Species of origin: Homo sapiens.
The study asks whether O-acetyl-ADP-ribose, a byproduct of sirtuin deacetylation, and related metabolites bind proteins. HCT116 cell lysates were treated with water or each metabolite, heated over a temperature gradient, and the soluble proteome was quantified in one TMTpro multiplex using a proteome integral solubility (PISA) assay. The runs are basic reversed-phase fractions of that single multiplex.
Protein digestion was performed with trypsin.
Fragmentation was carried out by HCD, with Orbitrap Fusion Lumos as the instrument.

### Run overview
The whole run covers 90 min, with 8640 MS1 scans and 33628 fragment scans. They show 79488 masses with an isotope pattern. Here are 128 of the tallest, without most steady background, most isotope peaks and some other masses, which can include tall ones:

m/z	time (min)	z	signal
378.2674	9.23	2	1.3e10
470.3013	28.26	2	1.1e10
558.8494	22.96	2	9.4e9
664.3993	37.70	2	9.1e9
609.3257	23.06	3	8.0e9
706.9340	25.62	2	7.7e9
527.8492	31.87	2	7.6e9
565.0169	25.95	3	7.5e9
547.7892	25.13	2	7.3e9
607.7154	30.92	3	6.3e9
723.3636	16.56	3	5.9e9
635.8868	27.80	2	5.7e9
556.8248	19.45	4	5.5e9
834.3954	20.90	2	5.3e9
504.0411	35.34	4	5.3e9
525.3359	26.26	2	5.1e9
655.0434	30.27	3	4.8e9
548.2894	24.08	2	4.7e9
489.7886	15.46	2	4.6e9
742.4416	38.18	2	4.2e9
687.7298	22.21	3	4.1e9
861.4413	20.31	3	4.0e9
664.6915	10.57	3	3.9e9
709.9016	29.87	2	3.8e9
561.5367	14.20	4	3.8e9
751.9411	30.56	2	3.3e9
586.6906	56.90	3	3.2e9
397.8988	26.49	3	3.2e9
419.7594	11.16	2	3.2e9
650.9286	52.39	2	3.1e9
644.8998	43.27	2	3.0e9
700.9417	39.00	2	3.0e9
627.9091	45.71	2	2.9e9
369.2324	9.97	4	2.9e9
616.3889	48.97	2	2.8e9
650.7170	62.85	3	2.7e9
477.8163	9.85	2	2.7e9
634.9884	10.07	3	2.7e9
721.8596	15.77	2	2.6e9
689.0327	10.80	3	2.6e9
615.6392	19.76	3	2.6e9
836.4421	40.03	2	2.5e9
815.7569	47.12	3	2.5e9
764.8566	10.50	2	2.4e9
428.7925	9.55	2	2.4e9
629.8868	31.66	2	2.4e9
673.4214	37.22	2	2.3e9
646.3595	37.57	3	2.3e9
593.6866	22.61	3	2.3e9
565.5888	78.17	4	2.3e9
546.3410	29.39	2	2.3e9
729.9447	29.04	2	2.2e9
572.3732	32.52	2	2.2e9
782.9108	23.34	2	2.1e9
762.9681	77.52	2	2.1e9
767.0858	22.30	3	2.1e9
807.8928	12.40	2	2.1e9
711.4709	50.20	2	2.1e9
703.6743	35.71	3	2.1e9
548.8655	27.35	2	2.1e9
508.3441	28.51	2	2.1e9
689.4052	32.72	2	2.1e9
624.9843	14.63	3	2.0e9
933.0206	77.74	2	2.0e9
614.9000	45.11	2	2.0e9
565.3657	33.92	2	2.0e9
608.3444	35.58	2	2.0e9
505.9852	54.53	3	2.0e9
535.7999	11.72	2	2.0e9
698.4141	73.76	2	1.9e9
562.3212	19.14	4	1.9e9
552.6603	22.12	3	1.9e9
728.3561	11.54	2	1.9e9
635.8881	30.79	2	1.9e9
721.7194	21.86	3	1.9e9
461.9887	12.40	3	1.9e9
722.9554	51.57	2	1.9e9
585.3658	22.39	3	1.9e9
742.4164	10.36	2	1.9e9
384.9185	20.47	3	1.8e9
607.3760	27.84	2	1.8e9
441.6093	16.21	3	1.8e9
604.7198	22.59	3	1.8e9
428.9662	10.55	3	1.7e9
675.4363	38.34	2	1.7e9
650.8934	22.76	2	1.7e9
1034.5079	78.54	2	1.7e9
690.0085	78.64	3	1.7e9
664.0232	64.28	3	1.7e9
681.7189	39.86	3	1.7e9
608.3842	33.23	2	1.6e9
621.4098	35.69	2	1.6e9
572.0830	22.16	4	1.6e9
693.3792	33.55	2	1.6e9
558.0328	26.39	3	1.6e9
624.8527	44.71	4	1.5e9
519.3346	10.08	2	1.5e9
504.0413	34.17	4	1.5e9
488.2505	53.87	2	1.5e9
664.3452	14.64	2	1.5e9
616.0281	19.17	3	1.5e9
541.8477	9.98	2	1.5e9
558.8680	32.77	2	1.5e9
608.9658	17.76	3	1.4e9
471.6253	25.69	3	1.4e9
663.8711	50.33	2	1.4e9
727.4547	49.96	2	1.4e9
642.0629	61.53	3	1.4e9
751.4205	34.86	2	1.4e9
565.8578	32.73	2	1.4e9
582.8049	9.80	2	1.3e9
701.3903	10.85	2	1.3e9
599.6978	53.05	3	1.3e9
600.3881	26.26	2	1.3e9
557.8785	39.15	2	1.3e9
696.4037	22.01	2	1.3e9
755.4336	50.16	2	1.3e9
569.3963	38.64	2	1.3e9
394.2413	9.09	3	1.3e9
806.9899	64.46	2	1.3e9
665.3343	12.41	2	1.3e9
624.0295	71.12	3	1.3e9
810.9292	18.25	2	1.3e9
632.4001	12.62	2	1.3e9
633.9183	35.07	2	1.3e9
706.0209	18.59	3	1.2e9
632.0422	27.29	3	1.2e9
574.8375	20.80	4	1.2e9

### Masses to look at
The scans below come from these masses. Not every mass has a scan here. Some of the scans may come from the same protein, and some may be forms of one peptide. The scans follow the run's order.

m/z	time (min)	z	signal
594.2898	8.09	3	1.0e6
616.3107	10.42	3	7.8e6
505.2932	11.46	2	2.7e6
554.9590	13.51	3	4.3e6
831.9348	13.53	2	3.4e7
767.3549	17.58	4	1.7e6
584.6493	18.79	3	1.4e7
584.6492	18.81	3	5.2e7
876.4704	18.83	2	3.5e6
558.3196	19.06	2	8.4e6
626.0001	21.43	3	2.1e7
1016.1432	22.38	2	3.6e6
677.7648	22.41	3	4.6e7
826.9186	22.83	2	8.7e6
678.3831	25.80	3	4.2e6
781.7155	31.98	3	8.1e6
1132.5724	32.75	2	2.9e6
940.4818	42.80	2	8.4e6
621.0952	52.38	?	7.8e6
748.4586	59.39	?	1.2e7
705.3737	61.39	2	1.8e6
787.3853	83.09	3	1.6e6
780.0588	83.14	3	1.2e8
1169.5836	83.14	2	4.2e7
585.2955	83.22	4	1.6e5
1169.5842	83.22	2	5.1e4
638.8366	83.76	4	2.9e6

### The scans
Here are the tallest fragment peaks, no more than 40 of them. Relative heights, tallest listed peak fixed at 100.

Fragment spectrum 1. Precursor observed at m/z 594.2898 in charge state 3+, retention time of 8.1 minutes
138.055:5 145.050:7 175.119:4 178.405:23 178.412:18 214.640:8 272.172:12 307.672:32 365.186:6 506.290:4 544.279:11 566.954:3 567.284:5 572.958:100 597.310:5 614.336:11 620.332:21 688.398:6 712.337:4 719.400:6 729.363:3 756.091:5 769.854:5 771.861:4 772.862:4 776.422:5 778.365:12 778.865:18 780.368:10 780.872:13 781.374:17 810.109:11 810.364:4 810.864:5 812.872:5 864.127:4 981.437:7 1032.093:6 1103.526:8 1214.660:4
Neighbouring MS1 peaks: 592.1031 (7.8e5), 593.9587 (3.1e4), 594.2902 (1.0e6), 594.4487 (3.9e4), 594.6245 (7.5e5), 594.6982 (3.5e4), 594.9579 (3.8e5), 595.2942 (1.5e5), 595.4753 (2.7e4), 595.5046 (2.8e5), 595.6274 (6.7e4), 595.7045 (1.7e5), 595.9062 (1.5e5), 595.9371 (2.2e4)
Likeliest peptide: [TMTpro]-GGSNVGM[Oxidation]EDGERPR
Assignment confidence: secure
Protein: Protein PRRC2A (PRRC2A, P48634)
Peak annotations: 175.119 is y1, 272.172 is y2, 214.640 is y3(2+), 614.336 is y5, 307.672 is y5(2+), 729.363 is y6, 365.186 is y6(2+), 506.290 is b3, 620.332 is b4, 719.400 is b5, 776.422 is b6, 597.310 is y5-17, 712.337 is y6-17, 1103.526 is b9-64, 572.958 is parent-64(3+)

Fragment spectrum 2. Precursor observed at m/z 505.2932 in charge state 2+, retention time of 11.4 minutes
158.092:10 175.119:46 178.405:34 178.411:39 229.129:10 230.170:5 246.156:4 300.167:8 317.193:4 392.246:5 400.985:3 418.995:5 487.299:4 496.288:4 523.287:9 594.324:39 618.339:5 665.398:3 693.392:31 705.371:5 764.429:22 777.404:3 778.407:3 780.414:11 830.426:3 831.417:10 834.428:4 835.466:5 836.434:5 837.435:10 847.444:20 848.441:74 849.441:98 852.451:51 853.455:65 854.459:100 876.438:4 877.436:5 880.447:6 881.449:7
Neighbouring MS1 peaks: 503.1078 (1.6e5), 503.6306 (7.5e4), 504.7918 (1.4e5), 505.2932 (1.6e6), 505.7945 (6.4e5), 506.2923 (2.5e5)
Likeliest peptide: [TMTpro]-SMAVAAR
Assignment confidence: secure
Protein: Myosin-9 (MYH9, P35579) (or a close relative)
Peak annotations: 175.119 is y1, 246.156 is y2, 317.193 is y3, 487.299 is y5, 618.339 is y6, 392.246 is b1, 523.287 is b2, 594.324 is b3, 693.392 is b4, 764.429 is b5, 835.466 is b6, 158.092 is y1-17, 229.129 is y2-17, 300.167 is y3-17, 665.398 is a4, 496.288 is parent-18(2+)

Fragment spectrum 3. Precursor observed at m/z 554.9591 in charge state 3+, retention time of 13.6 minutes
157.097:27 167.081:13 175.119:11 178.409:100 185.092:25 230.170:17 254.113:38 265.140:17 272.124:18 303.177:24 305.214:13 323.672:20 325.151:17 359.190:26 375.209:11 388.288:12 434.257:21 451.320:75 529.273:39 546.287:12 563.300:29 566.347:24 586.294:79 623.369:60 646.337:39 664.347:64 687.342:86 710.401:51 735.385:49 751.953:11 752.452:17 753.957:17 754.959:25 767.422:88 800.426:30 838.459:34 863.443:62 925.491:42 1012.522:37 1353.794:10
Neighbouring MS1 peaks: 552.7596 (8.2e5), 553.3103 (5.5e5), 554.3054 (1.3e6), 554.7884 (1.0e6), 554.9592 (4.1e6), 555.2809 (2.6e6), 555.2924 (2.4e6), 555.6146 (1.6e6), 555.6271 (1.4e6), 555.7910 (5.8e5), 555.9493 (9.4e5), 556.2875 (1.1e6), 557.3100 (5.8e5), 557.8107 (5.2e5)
Likeliest peptide: [TMTpro]-EETAQLTGPEAGR
Assignment confidence: secure
Protein: Protein PRRC2A (PRRC2A, P48634)
Peak annotations: 175.119 is y1, 303.177 is y3, 529.273 is y5, 265.140 is y5(2+), 586.294 is y6, 687.342 is y7, 800.426 is y8, 434.257 is b1, 563.300 is b2, 664.347 is b3, 735.385 is b4, 863.443 is b5, 646.337 is b3-18, 305.214 is cleaved tag

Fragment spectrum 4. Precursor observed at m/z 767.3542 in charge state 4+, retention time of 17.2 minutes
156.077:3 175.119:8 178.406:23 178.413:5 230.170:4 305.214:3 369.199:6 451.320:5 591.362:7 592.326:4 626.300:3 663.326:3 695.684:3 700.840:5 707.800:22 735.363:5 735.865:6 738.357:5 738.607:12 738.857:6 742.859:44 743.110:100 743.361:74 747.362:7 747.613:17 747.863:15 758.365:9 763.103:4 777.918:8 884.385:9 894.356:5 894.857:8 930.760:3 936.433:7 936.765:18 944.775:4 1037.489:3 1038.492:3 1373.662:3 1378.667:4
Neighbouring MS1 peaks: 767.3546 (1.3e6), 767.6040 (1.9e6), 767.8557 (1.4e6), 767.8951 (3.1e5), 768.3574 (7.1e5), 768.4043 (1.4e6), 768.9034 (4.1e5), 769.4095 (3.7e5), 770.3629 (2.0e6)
Likeliest peptide: [TMTpro]-LK[TMTpro]FS[Phospho]DEEDGRDSDEEGAEGHR
Assignment confidence: favoured
Protein: Protein PRRC2A (PRRC2A, P48634), if the peptide is right
Peak annotations: 175.119 is y1, 369.199 is y3, 626.300 is y6, 884.385 is y8, 707.800 is y13(2+), 894.356 is y16(2+), 591.362 is b5-98(2+), 777.918 is b8-98(2+), 742.859 is parent-98(4+), 763.103 is parent-17(4+), 305.214 is cleaved tag, 743.110 is parent-98(4+) M+1, 743.361 is parent-98(4+) M+2, 894.857 is y16(2+) M+1

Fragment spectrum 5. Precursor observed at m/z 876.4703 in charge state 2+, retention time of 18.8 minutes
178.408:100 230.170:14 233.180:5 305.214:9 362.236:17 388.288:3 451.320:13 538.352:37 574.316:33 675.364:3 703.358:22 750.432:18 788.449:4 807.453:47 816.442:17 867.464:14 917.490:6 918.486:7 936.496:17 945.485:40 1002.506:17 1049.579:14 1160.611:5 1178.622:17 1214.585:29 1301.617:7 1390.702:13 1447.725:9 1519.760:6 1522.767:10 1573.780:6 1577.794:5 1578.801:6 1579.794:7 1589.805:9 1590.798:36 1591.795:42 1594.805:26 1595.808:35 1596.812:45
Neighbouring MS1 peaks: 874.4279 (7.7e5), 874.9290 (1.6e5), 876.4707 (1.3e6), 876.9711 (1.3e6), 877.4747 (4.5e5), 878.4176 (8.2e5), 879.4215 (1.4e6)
Likeliest peptide: [TMTpro]-GPDELEGPDSK[TMTpro]
Assignment confidence: secure
Protein: Protein PRRC2A (PRRC2A, P48634)
Peak annotations: 451.320 is y1, 538.352 is y2, 750.432 is y4, 807.453 is y5, 936.496 is y6, 1049.579 is y7, 1178.622 is y8, 1390.702 is y10, 362.236 is b1, 574.316 is b3, 703.358 is b4, 816.442 is b5, 945.485 is b6, 1002.506 is b7, 1214.585 is b9, 1301.617 is b10, 918.486 is y6-18, 1160.611 is y8-18, 675.364 is a4, 788.449 is a5, 917.490 is a6, 867.464 is parent-18(2+), 305.214 is cleaved tag

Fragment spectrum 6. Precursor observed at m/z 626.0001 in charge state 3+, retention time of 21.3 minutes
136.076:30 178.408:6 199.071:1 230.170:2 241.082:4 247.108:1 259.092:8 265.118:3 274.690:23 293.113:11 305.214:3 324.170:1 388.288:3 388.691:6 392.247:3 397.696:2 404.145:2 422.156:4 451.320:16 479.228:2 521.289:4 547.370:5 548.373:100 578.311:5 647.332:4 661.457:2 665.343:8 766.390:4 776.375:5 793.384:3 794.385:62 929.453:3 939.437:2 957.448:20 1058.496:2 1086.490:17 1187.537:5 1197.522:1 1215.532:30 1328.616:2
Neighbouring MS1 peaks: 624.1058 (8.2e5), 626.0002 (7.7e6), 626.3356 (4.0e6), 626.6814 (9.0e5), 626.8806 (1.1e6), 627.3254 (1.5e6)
Likeliest peptide: [TMTpro]-SEGSEYEEIPK[TMTpro]
Assignment confidence: favoured
Competing matches: [TMTpro]-SEGSEYEELPK[TMTpro] - outside chance
These differ only by I and L, which have the same mass.
Protein: Protein PRRC2A (PRRC2A, P48634) (or a close relative)
Peak annotations under the best match: 451.320 is y1, 548.373 is y2, 274.690 is y2(2+), 661.457 is y3, 392.247 is b1, 521.289 is b2, 578.311 is b3, 665.343 is b4, 794.385 is b5, 957.448 is b6, 1086.490 is b7, 1215.532 is b8, 1328.616 is b9, 647.332 is b4-18, 776.375 is b5-18, 939.437 is b6-18, 1197.522 is b8-18, 766.390 is a5, 929.453 is a6, 1058.496 is a7, 1187.537 is a8, 241.082 is int EE-18, 259.092 is int EE, 265.118 is int EY-28, 293.113 is int EY, 404.145 is int EYE-18, 422.156 is int EYE, 136.076 is immonium Y, 305.214 is cleaved tag

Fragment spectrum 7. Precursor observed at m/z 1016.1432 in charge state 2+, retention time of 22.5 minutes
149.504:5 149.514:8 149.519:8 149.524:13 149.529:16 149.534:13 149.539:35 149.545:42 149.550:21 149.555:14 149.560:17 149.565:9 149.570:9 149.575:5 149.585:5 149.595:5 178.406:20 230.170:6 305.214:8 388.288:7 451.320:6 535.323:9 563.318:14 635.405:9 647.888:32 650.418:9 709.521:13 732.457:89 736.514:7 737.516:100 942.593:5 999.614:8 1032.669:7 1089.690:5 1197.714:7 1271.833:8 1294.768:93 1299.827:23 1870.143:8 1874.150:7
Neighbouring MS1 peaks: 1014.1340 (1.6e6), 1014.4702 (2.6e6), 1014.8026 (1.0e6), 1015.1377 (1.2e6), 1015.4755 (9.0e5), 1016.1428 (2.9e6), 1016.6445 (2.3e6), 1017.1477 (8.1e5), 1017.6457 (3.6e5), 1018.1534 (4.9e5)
Likeliest peptide: [TMTpro]-K[TMTpro]PPTGPLPPSK[TMTpro]
Assignment confidence: secure
Protein: Protein PRRC2A (PRRC2A, P48634)
Peak annotations: 451.320 is y1, 635.405 is y3, 732.457 is y4, 942.593 is y6, 999.614 is y7, 1197.714 is y9, 1294.768 is y10, 647.888 is y10(2+), 737.516 is b1, 1032.669 is b4, 1089.690 is b5, 1299.827 is b7, 650.418 is b7(2+), 709.521 is a1, 1271.833 is a7, 563.318 is int PPTGPL, 305.214 is cleaved tag

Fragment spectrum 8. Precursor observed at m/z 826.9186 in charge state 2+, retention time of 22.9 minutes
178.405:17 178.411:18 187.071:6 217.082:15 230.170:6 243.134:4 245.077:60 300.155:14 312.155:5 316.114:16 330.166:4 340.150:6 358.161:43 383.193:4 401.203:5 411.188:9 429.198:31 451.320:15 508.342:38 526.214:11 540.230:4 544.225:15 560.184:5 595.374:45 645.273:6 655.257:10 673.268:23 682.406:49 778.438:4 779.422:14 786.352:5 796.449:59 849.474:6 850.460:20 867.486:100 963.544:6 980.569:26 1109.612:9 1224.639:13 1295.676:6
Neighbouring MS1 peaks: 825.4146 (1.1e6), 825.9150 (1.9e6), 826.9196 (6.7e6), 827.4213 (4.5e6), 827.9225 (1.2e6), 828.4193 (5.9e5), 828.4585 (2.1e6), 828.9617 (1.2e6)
Likeliest peptide: DELADEIANSSGK[TMTpro]
Assignment confidence: secure
Protein: Myosin-9 (MYH9, P35579)
Peak annotations: 451.320 is y1, 508.342 is y2, 595.374 is y3, 682.406 is y4, 796.449 is y5, 867.486 is y6, 980.569 is y7, 1109.612 is y8, 1224.639 is y9, 1295.676 is y10, 245.077 is b2, 358.161 is b3, 429.198 is b4, 544.225 is b5, 673.268 is b6, 786.352 is b7, 778.438 is y5-18, 779.422 is y5-17, 849.474 is y6-18, 850.460 is y6-17, 963.544 is y7-17, 340.150 is b3-18, 411.188 is b4-18, 526.214 is b5-18, 655.257 is b6-18, 217.082 is a2, 330.166 is a3, 401.203 is a4, 645.273 is a6, 187.071 is int AD, 243.134 is int EL, 300.155 is int LAD, 316.114 is int ADE

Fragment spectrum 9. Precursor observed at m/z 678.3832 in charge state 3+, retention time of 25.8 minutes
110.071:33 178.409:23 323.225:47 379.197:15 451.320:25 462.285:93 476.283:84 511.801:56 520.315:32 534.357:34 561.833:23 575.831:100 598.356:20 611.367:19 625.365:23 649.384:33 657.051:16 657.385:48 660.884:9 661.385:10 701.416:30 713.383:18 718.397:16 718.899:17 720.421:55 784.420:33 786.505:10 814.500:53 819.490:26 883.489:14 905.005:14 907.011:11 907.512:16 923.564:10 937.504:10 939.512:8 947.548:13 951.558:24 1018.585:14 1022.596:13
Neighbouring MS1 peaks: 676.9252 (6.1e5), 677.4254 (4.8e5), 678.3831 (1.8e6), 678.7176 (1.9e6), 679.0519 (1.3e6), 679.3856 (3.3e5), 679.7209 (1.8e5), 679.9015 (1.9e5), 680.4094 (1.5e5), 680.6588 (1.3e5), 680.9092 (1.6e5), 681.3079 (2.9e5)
Likeliest peptide: [TMTpro]-Q[Ammonia-loss]IATLHAQVADM[Oxidation]K[TMTpro]
Assignment confidence: favoured
Protein: Myosin-9 (MYH9, P35579), if the peptide is right
Peak annotations: 451.320 is y1, 598.356 is y2, 713.383 is y3, 784.420 is y4, 883.489 is y5, 701.416 is b4, 814.500 is b5, 951.558 is b6, 476.283 is b6(2+), 1022.596 is b7, 511.801 is b7(2+), 575.831 is b8(2+), 625.365 is b9(2+), 660.884 is b10(2+), 718.397 is b11(2+), 534.357 is y2-64, 649.384 is y3-64, 720.421 is y4-64, 819.490 is y5-64, 947.548 is y6-64, 1018.585 is y7-64, 786.505 is a5, 923.564 is a6, 657.051 is parent-64(3+), 110.071 is immonium H, 661.385 is b10(2+) M+1, 718.899 is b11(2+) M+1

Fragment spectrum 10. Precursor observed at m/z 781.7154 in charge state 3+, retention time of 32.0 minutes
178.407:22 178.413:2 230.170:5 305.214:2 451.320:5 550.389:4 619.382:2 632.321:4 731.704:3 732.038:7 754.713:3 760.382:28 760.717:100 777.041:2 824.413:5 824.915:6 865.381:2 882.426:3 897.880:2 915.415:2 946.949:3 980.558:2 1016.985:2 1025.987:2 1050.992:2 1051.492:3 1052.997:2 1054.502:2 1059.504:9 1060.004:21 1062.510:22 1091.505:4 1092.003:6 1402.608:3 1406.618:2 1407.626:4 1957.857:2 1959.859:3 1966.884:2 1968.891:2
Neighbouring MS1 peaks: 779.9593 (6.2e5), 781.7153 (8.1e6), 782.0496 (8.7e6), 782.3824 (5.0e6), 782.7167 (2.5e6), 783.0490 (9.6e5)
Likeliest peptide: [TMTpro]-M[Oxidation]EDSVGC[Carbamidomethyl]LETAEEVK[TMTpro] plus a sodium ion in place of a proton (+21.982 Da), site not determined
Assignment confidence: uncertain
Protein: Myosin-9 (MYH9, P35579), if the peptide is right
Peak annotations: 451.320 is y1, 550.389 is y2, 980.558 is y6, 824.413 is y12(2+), 882.426 is b5, 632.321 is b3-64, 760.382 is parent-64(3+), 305.214 is cleaved tag, 824.915 is y12(2+) M+1

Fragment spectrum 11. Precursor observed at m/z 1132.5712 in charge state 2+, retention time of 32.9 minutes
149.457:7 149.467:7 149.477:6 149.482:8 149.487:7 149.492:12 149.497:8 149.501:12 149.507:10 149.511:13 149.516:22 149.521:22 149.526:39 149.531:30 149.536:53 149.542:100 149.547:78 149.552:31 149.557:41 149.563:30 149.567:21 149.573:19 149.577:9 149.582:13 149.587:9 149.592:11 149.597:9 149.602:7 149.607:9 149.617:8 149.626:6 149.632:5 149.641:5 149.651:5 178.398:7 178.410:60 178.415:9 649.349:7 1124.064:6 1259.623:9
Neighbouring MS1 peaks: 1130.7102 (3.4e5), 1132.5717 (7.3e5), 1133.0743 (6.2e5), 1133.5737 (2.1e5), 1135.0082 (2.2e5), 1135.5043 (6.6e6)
Likeliest peptide: [TMTpro]-ESQLQDTQELLQEENR
Assignment confidence: uncertain
Protein: Myosin-9 (MYH9, P35579), if the peptide is right
Peak annotations: 1259.623 is y10, 649.349 is b3, 1124.064 is parent-17(2+)

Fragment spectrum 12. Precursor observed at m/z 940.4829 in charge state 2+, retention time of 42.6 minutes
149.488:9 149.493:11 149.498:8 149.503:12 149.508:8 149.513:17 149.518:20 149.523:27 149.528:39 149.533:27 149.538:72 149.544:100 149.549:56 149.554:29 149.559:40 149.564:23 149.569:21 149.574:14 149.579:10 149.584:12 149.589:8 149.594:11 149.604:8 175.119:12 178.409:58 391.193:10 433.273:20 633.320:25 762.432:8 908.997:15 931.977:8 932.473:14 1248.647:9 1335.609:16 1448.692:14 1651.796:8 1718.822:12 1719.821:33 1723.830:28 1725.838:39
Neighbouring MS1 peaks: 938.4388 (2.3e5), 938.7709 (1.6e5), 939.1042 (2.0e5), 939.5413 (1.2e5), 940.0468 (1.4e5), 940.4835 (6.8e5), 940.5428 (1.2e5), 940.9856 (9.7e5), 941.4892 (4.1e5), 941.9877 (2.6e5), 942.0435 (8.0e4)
Likeliest peptide: [TMTpro]-QISELQEDLESER
Assignment confidence: favoured
Protein: Myosin-9 (MYH9, P35579), if the peptide is right
Peak annotations: 175.119 is y1, 391.193 is y3, 633.320 is y5, 433.273 is b1, 762.432 is b4

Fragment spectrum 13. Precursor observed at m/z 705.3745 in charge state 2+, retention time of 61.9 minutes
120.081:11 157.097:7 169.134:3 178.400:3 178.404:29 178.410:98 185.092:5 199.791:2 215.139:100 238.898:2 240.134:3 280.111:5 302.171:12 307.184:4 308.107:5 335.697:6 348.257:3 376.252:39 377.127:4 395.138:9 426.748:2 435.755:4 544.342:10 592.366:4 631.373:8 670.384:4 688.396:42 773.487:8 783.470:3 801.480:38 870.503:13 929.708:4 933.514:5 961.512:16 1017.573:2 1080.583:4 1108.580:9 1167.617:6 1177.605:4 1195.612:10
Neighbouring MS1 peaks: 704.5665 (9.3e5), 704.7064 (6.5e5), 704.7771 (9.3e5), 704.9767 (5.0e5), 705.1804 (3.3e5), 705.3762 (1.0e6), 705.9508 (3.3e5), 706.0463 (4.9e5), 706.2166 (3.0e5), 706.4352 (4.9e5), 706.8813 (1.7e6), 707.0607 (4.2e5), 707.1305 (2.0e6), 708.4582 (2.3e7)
Likeliest peptide: [TMTpro]-APASGIC[Carbamidomethyl]FSPV
Assignment confidence: secure
Protein: Protein NEDD1 (NEDD1, Q8NHV4)
Peak annotations: 215.139 is y2, 302.171 is y3, 376.252 is b1, 544.342 is b3, 631.373 is b4, 688.396 is b5, 801.480 is b6, 961.512 is b7, 1108.580 is b8, 1195.612 is b9, 670.384 is b5-18, 783.470 is b6-18, 1177.605 is b9-18, 348.257 is a1, 773.487 is a6, 933.514 is a7, 1080.583 is a8, 1167.617 is a9, 157.097 is int SP-28, 185.092 is int SP, 280.111 is int C[Carbamidomethyl]F-28, 308.107 is int C[Carbamidomethyl]F, 377.127 is int C[Carbamidomethyl]FS-18, 395.138 is int C[Carbamidomethyl]FS, 120.081 is immonium F

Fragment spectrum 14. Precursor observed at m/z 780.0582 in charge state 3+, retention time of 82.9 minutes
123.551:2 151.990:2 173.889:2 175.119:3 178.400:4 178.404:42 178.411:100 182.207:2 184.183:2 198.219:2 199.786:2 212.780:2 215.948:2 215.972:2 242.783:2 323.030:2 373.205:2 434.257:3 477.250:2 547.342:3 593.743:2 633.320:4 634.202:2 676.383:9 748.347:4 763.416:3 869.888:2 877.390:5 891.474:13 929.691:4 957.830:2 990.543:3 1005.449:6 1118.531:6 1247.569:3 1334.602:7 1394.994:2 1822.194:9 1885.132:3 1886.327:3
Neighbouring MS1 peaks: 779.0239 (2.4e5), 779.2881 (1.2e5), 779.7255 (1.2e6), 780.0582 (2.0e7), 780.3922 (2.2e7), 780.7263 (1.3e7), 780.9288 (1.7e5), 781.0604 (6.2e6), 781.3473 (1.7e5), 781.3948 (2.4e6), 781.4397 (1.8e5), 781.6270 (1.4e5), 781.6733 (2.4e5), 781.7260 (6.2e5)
Likeliest peptide: [TMTpro]-ELESQISELQEDLESER
Assignment confidence: secure
Protein: Myosin-9 (MYH9, P35579)
Peak annotations: 175.119 is y1, 633.320 is y5, 748.347 is y6, 877.390 is y7, 1005.449 is y8, 1118.531 is y9, 1247.569 is y10, 1334.602 is y11, 434.257 is b1, 547.342 is b2, 676.383 is b3, 763.416 is b4, 891.474 is b5

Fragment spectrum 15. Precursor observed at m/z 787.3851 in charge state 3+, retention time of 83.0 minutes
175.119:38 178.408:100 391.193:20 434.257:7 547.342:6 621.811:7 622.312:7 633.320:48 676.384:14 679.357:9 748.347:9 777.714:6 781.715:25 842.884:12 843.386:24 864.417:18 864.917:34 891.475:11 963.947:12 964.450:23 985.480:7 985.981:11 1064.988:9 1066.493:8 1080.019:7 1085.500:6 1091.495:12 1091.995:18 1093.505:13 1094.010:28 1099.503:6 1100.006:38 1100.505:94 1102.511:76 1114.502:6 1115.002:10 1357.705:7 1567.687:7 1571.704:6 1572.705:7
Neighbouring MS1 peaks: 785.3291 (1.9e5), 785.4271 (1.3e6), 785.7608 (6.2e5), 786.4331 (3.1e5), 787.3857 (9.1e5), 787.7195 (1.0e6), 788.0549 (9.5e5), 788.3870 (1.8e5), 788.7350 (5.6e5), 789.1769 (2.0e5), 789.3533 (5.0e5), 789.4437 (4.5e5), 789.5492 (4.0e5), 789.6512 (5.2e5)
Against scan 14, this peptide measures about 21.98 Da heavier. Shared peaks include that scan's b1, b2, b3, b5, y1, y5 and y6.
Likeliest peptide: [TMTpro]-ELESQISELQEDLESER, carrying a sodium ion in place of a proton (+21.982 Da) at an undetermined site
Assignment confidence: probable
Protein: Myosin-9 (MYH9, P35579)
Peak annotations: 175.119 is y1, 391.193 is y3, 633.320 is y5, 748.347 is y6, 842.884 is y14(2+), 963.947 is y16(2+), 434.257 is b1, 547.342 is b2, 676.384 is b3, 891.475 is b5, 781.715 is parent-17(3+), 843.386 is y14(2+) M+1, 964.450 is y16(2+) M+1

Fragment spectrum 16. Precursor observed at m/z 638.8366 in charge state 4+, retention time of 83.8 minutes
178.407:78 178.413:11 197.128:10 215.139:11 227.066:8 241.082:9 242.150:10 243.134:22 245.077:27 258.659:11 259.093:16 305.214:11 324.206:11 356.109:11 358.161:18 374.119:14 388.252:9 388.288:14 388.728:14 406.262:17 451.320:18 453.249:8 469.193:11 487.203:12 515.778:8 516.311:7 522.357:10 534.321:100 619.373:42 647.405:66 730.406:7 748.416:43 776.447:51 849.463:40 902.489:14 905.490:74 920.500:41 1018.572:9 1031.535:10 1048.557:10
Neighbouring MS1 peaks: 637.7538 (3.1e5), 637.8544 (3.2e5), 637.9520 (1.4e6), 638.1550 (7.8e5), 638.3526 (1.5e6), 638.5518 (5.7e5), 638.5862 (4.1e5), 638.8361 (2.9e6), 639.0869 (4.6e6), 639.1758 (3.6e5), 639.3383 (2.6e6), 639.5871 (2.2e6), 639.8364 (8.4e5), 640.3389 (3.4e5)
Likeliest peptide: [TMTpro]-TQLEELEDELQATED[Dehydrated]AK[TMTpro]
Assignment confidence: probable
Protein: Myosin-9 (MYH9, P35579) (or a close relative)
Peak annotations: 451.320 is y1, 522.357 is y2, 619.373 is y3, 748.416 is y4, 849.463 is y5, 920.500 is y6, 1048.557 is y7, 406.262 is b1, 534.321 is b2, 647.405 is b3, 776.447 is b4, 905.490 is b5, 1018.572 is b6, 730.406 is y4-18, 902.489 is y6-18, 1031.535 is y7-17, 515.778 is y7-18(2+), 516.311 is b2-18, 215.139 is int LE-28, 227.066 is int ED[Dehydrated], 241.082 is int EE-18, 242.150 is int QL, 243.134 is int LE, 245.077 is int ED, 259.093 is int EE, 356.109 is int EDE-18, 358.161 is int LED, 374.119 is int EDE, 487.203 is int ELED, 305.214 is cleaved tag

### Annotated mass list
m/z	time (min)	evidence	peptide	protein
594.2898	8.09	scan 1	[TMTpro]-GGSNVGM[Oxidation]EDGERPR	PRRC2A
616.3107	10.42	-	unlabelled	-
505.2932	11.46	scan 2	[TMTpro]-SMAVAAR	MYH9 (or a close relative)
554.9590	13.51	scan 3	[TMTpro]-EETAQLTGPEAGR	PRRC2A
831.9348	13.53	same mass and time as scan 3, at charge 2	[TMTpro]-EETAQLTGPEAGR	PRRC2A
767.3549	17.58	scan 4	[TMTpro]-LK[TMTpro]FS[Phospho]DEEDGRDSDEEGAEGHR (uncertain)	PRRC2A, if the peptide is right
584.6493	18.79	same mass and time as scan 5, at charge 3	[TMTpro]-GPDELEGPDSK[TMTpro]	PRRC2A
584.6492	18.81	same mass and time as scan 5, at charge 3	[TMTpro]-GPDELEGPDSK[TMTpro]	PRRC2A
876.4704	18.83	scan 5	[TMTpro]-GPDELEGPDSK[TMTpro]	PRRC2A
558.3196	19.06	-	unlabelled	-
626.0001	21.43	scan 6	[TMTpro]-SEGSEYEEIPK[TMTpro] (I or L uncertain)	PRRC2A (or a close relative)
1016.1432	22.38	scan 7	[TMTpro]-K[TMTpro]PPTGPLPPSK[TMTpro]	PRRC2A
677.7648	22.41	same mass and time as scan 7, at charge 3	[TMTpro]-K[TMTpro]PPTGPLPPSK[TMTpro]	PRRC2A
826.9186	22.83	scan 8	DELADEIANSSGK[TMTpro]	MYH9
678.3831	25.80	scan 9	[TMTpro]-Q[Ammonia-loss]IATLHAQVADM[Oxidation]K[TMTpro] (uncertain)	MYH9, if the peptide is right
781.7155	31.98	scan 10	[TMTpro]-M[Oxidation]EDSVGC[Carbamidomethyl]LETAEEVK[TMTpro], carrying a sodium ion in place of a proton (+21.982 Da) at an undetermined site (only a guess)	MYH9, if the peptide is right
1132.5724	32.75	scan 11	[TMTpro]-ESQLQDTQELLQEENR (uncertain)	MYH9, if the peptide is right
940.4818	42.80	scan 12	[TMTpro]-QISELQEDLESER (uncertain)	MYH9, if the peptide is right
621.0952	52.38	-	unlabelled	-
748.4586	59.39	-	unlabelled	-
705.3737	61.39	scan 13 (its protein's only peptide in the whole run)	[TMTpro]-APASGIC[Carbamidomethyl]FSPV	NEDD1 (rests on one peptide)
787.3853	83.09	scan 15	[TMTpro]-ELESQISELQEDLESER + a sodium ion in place of a proton (+21.982 Da) (site open)	MYH9
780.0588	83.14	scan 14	[TMTpro]-ELESQISELQEDLESER	MYH9
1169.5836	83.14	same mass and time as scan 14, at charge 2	[TMTpro]-ELESQISELQEDLESER	MYH9
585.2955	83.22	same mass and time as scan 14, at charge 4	[TMTpro]-ELESQISELQEDLESER	MYH9
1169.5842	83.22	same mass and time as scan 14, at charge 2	[TMTpro]-ELESQISELQEDLESER	MYH9
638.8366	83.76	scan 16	[TMTpro]-TQLEELEDELQATED[Dehydrated]AK[TMTpro]	MYH9 (or a close relative)

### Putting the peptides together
- Scans 1, 3, 5, 6 and 7: 5 peptides of Protein PRRC2A (PRRC2A, P48634). These scans cover residues 214-224, 888-900, 1089-1099, 1196-1206 and 1228-1241 of its 2157 residues. 1 of the peptides could also come from a close relative. Scan 4 may belong here too.
- Scans 2, 8, 14, 15 and 16: 4 peptides of Myosin-9 (MYH9, P35579). These scans cover residues 1108-1124, 1539-1555, 1606-1612 and 1704-1716 of its 1960 residues. 2 of the peptides could also come from a close relative. Scans 9, 10, 11 and 12 may belong here too.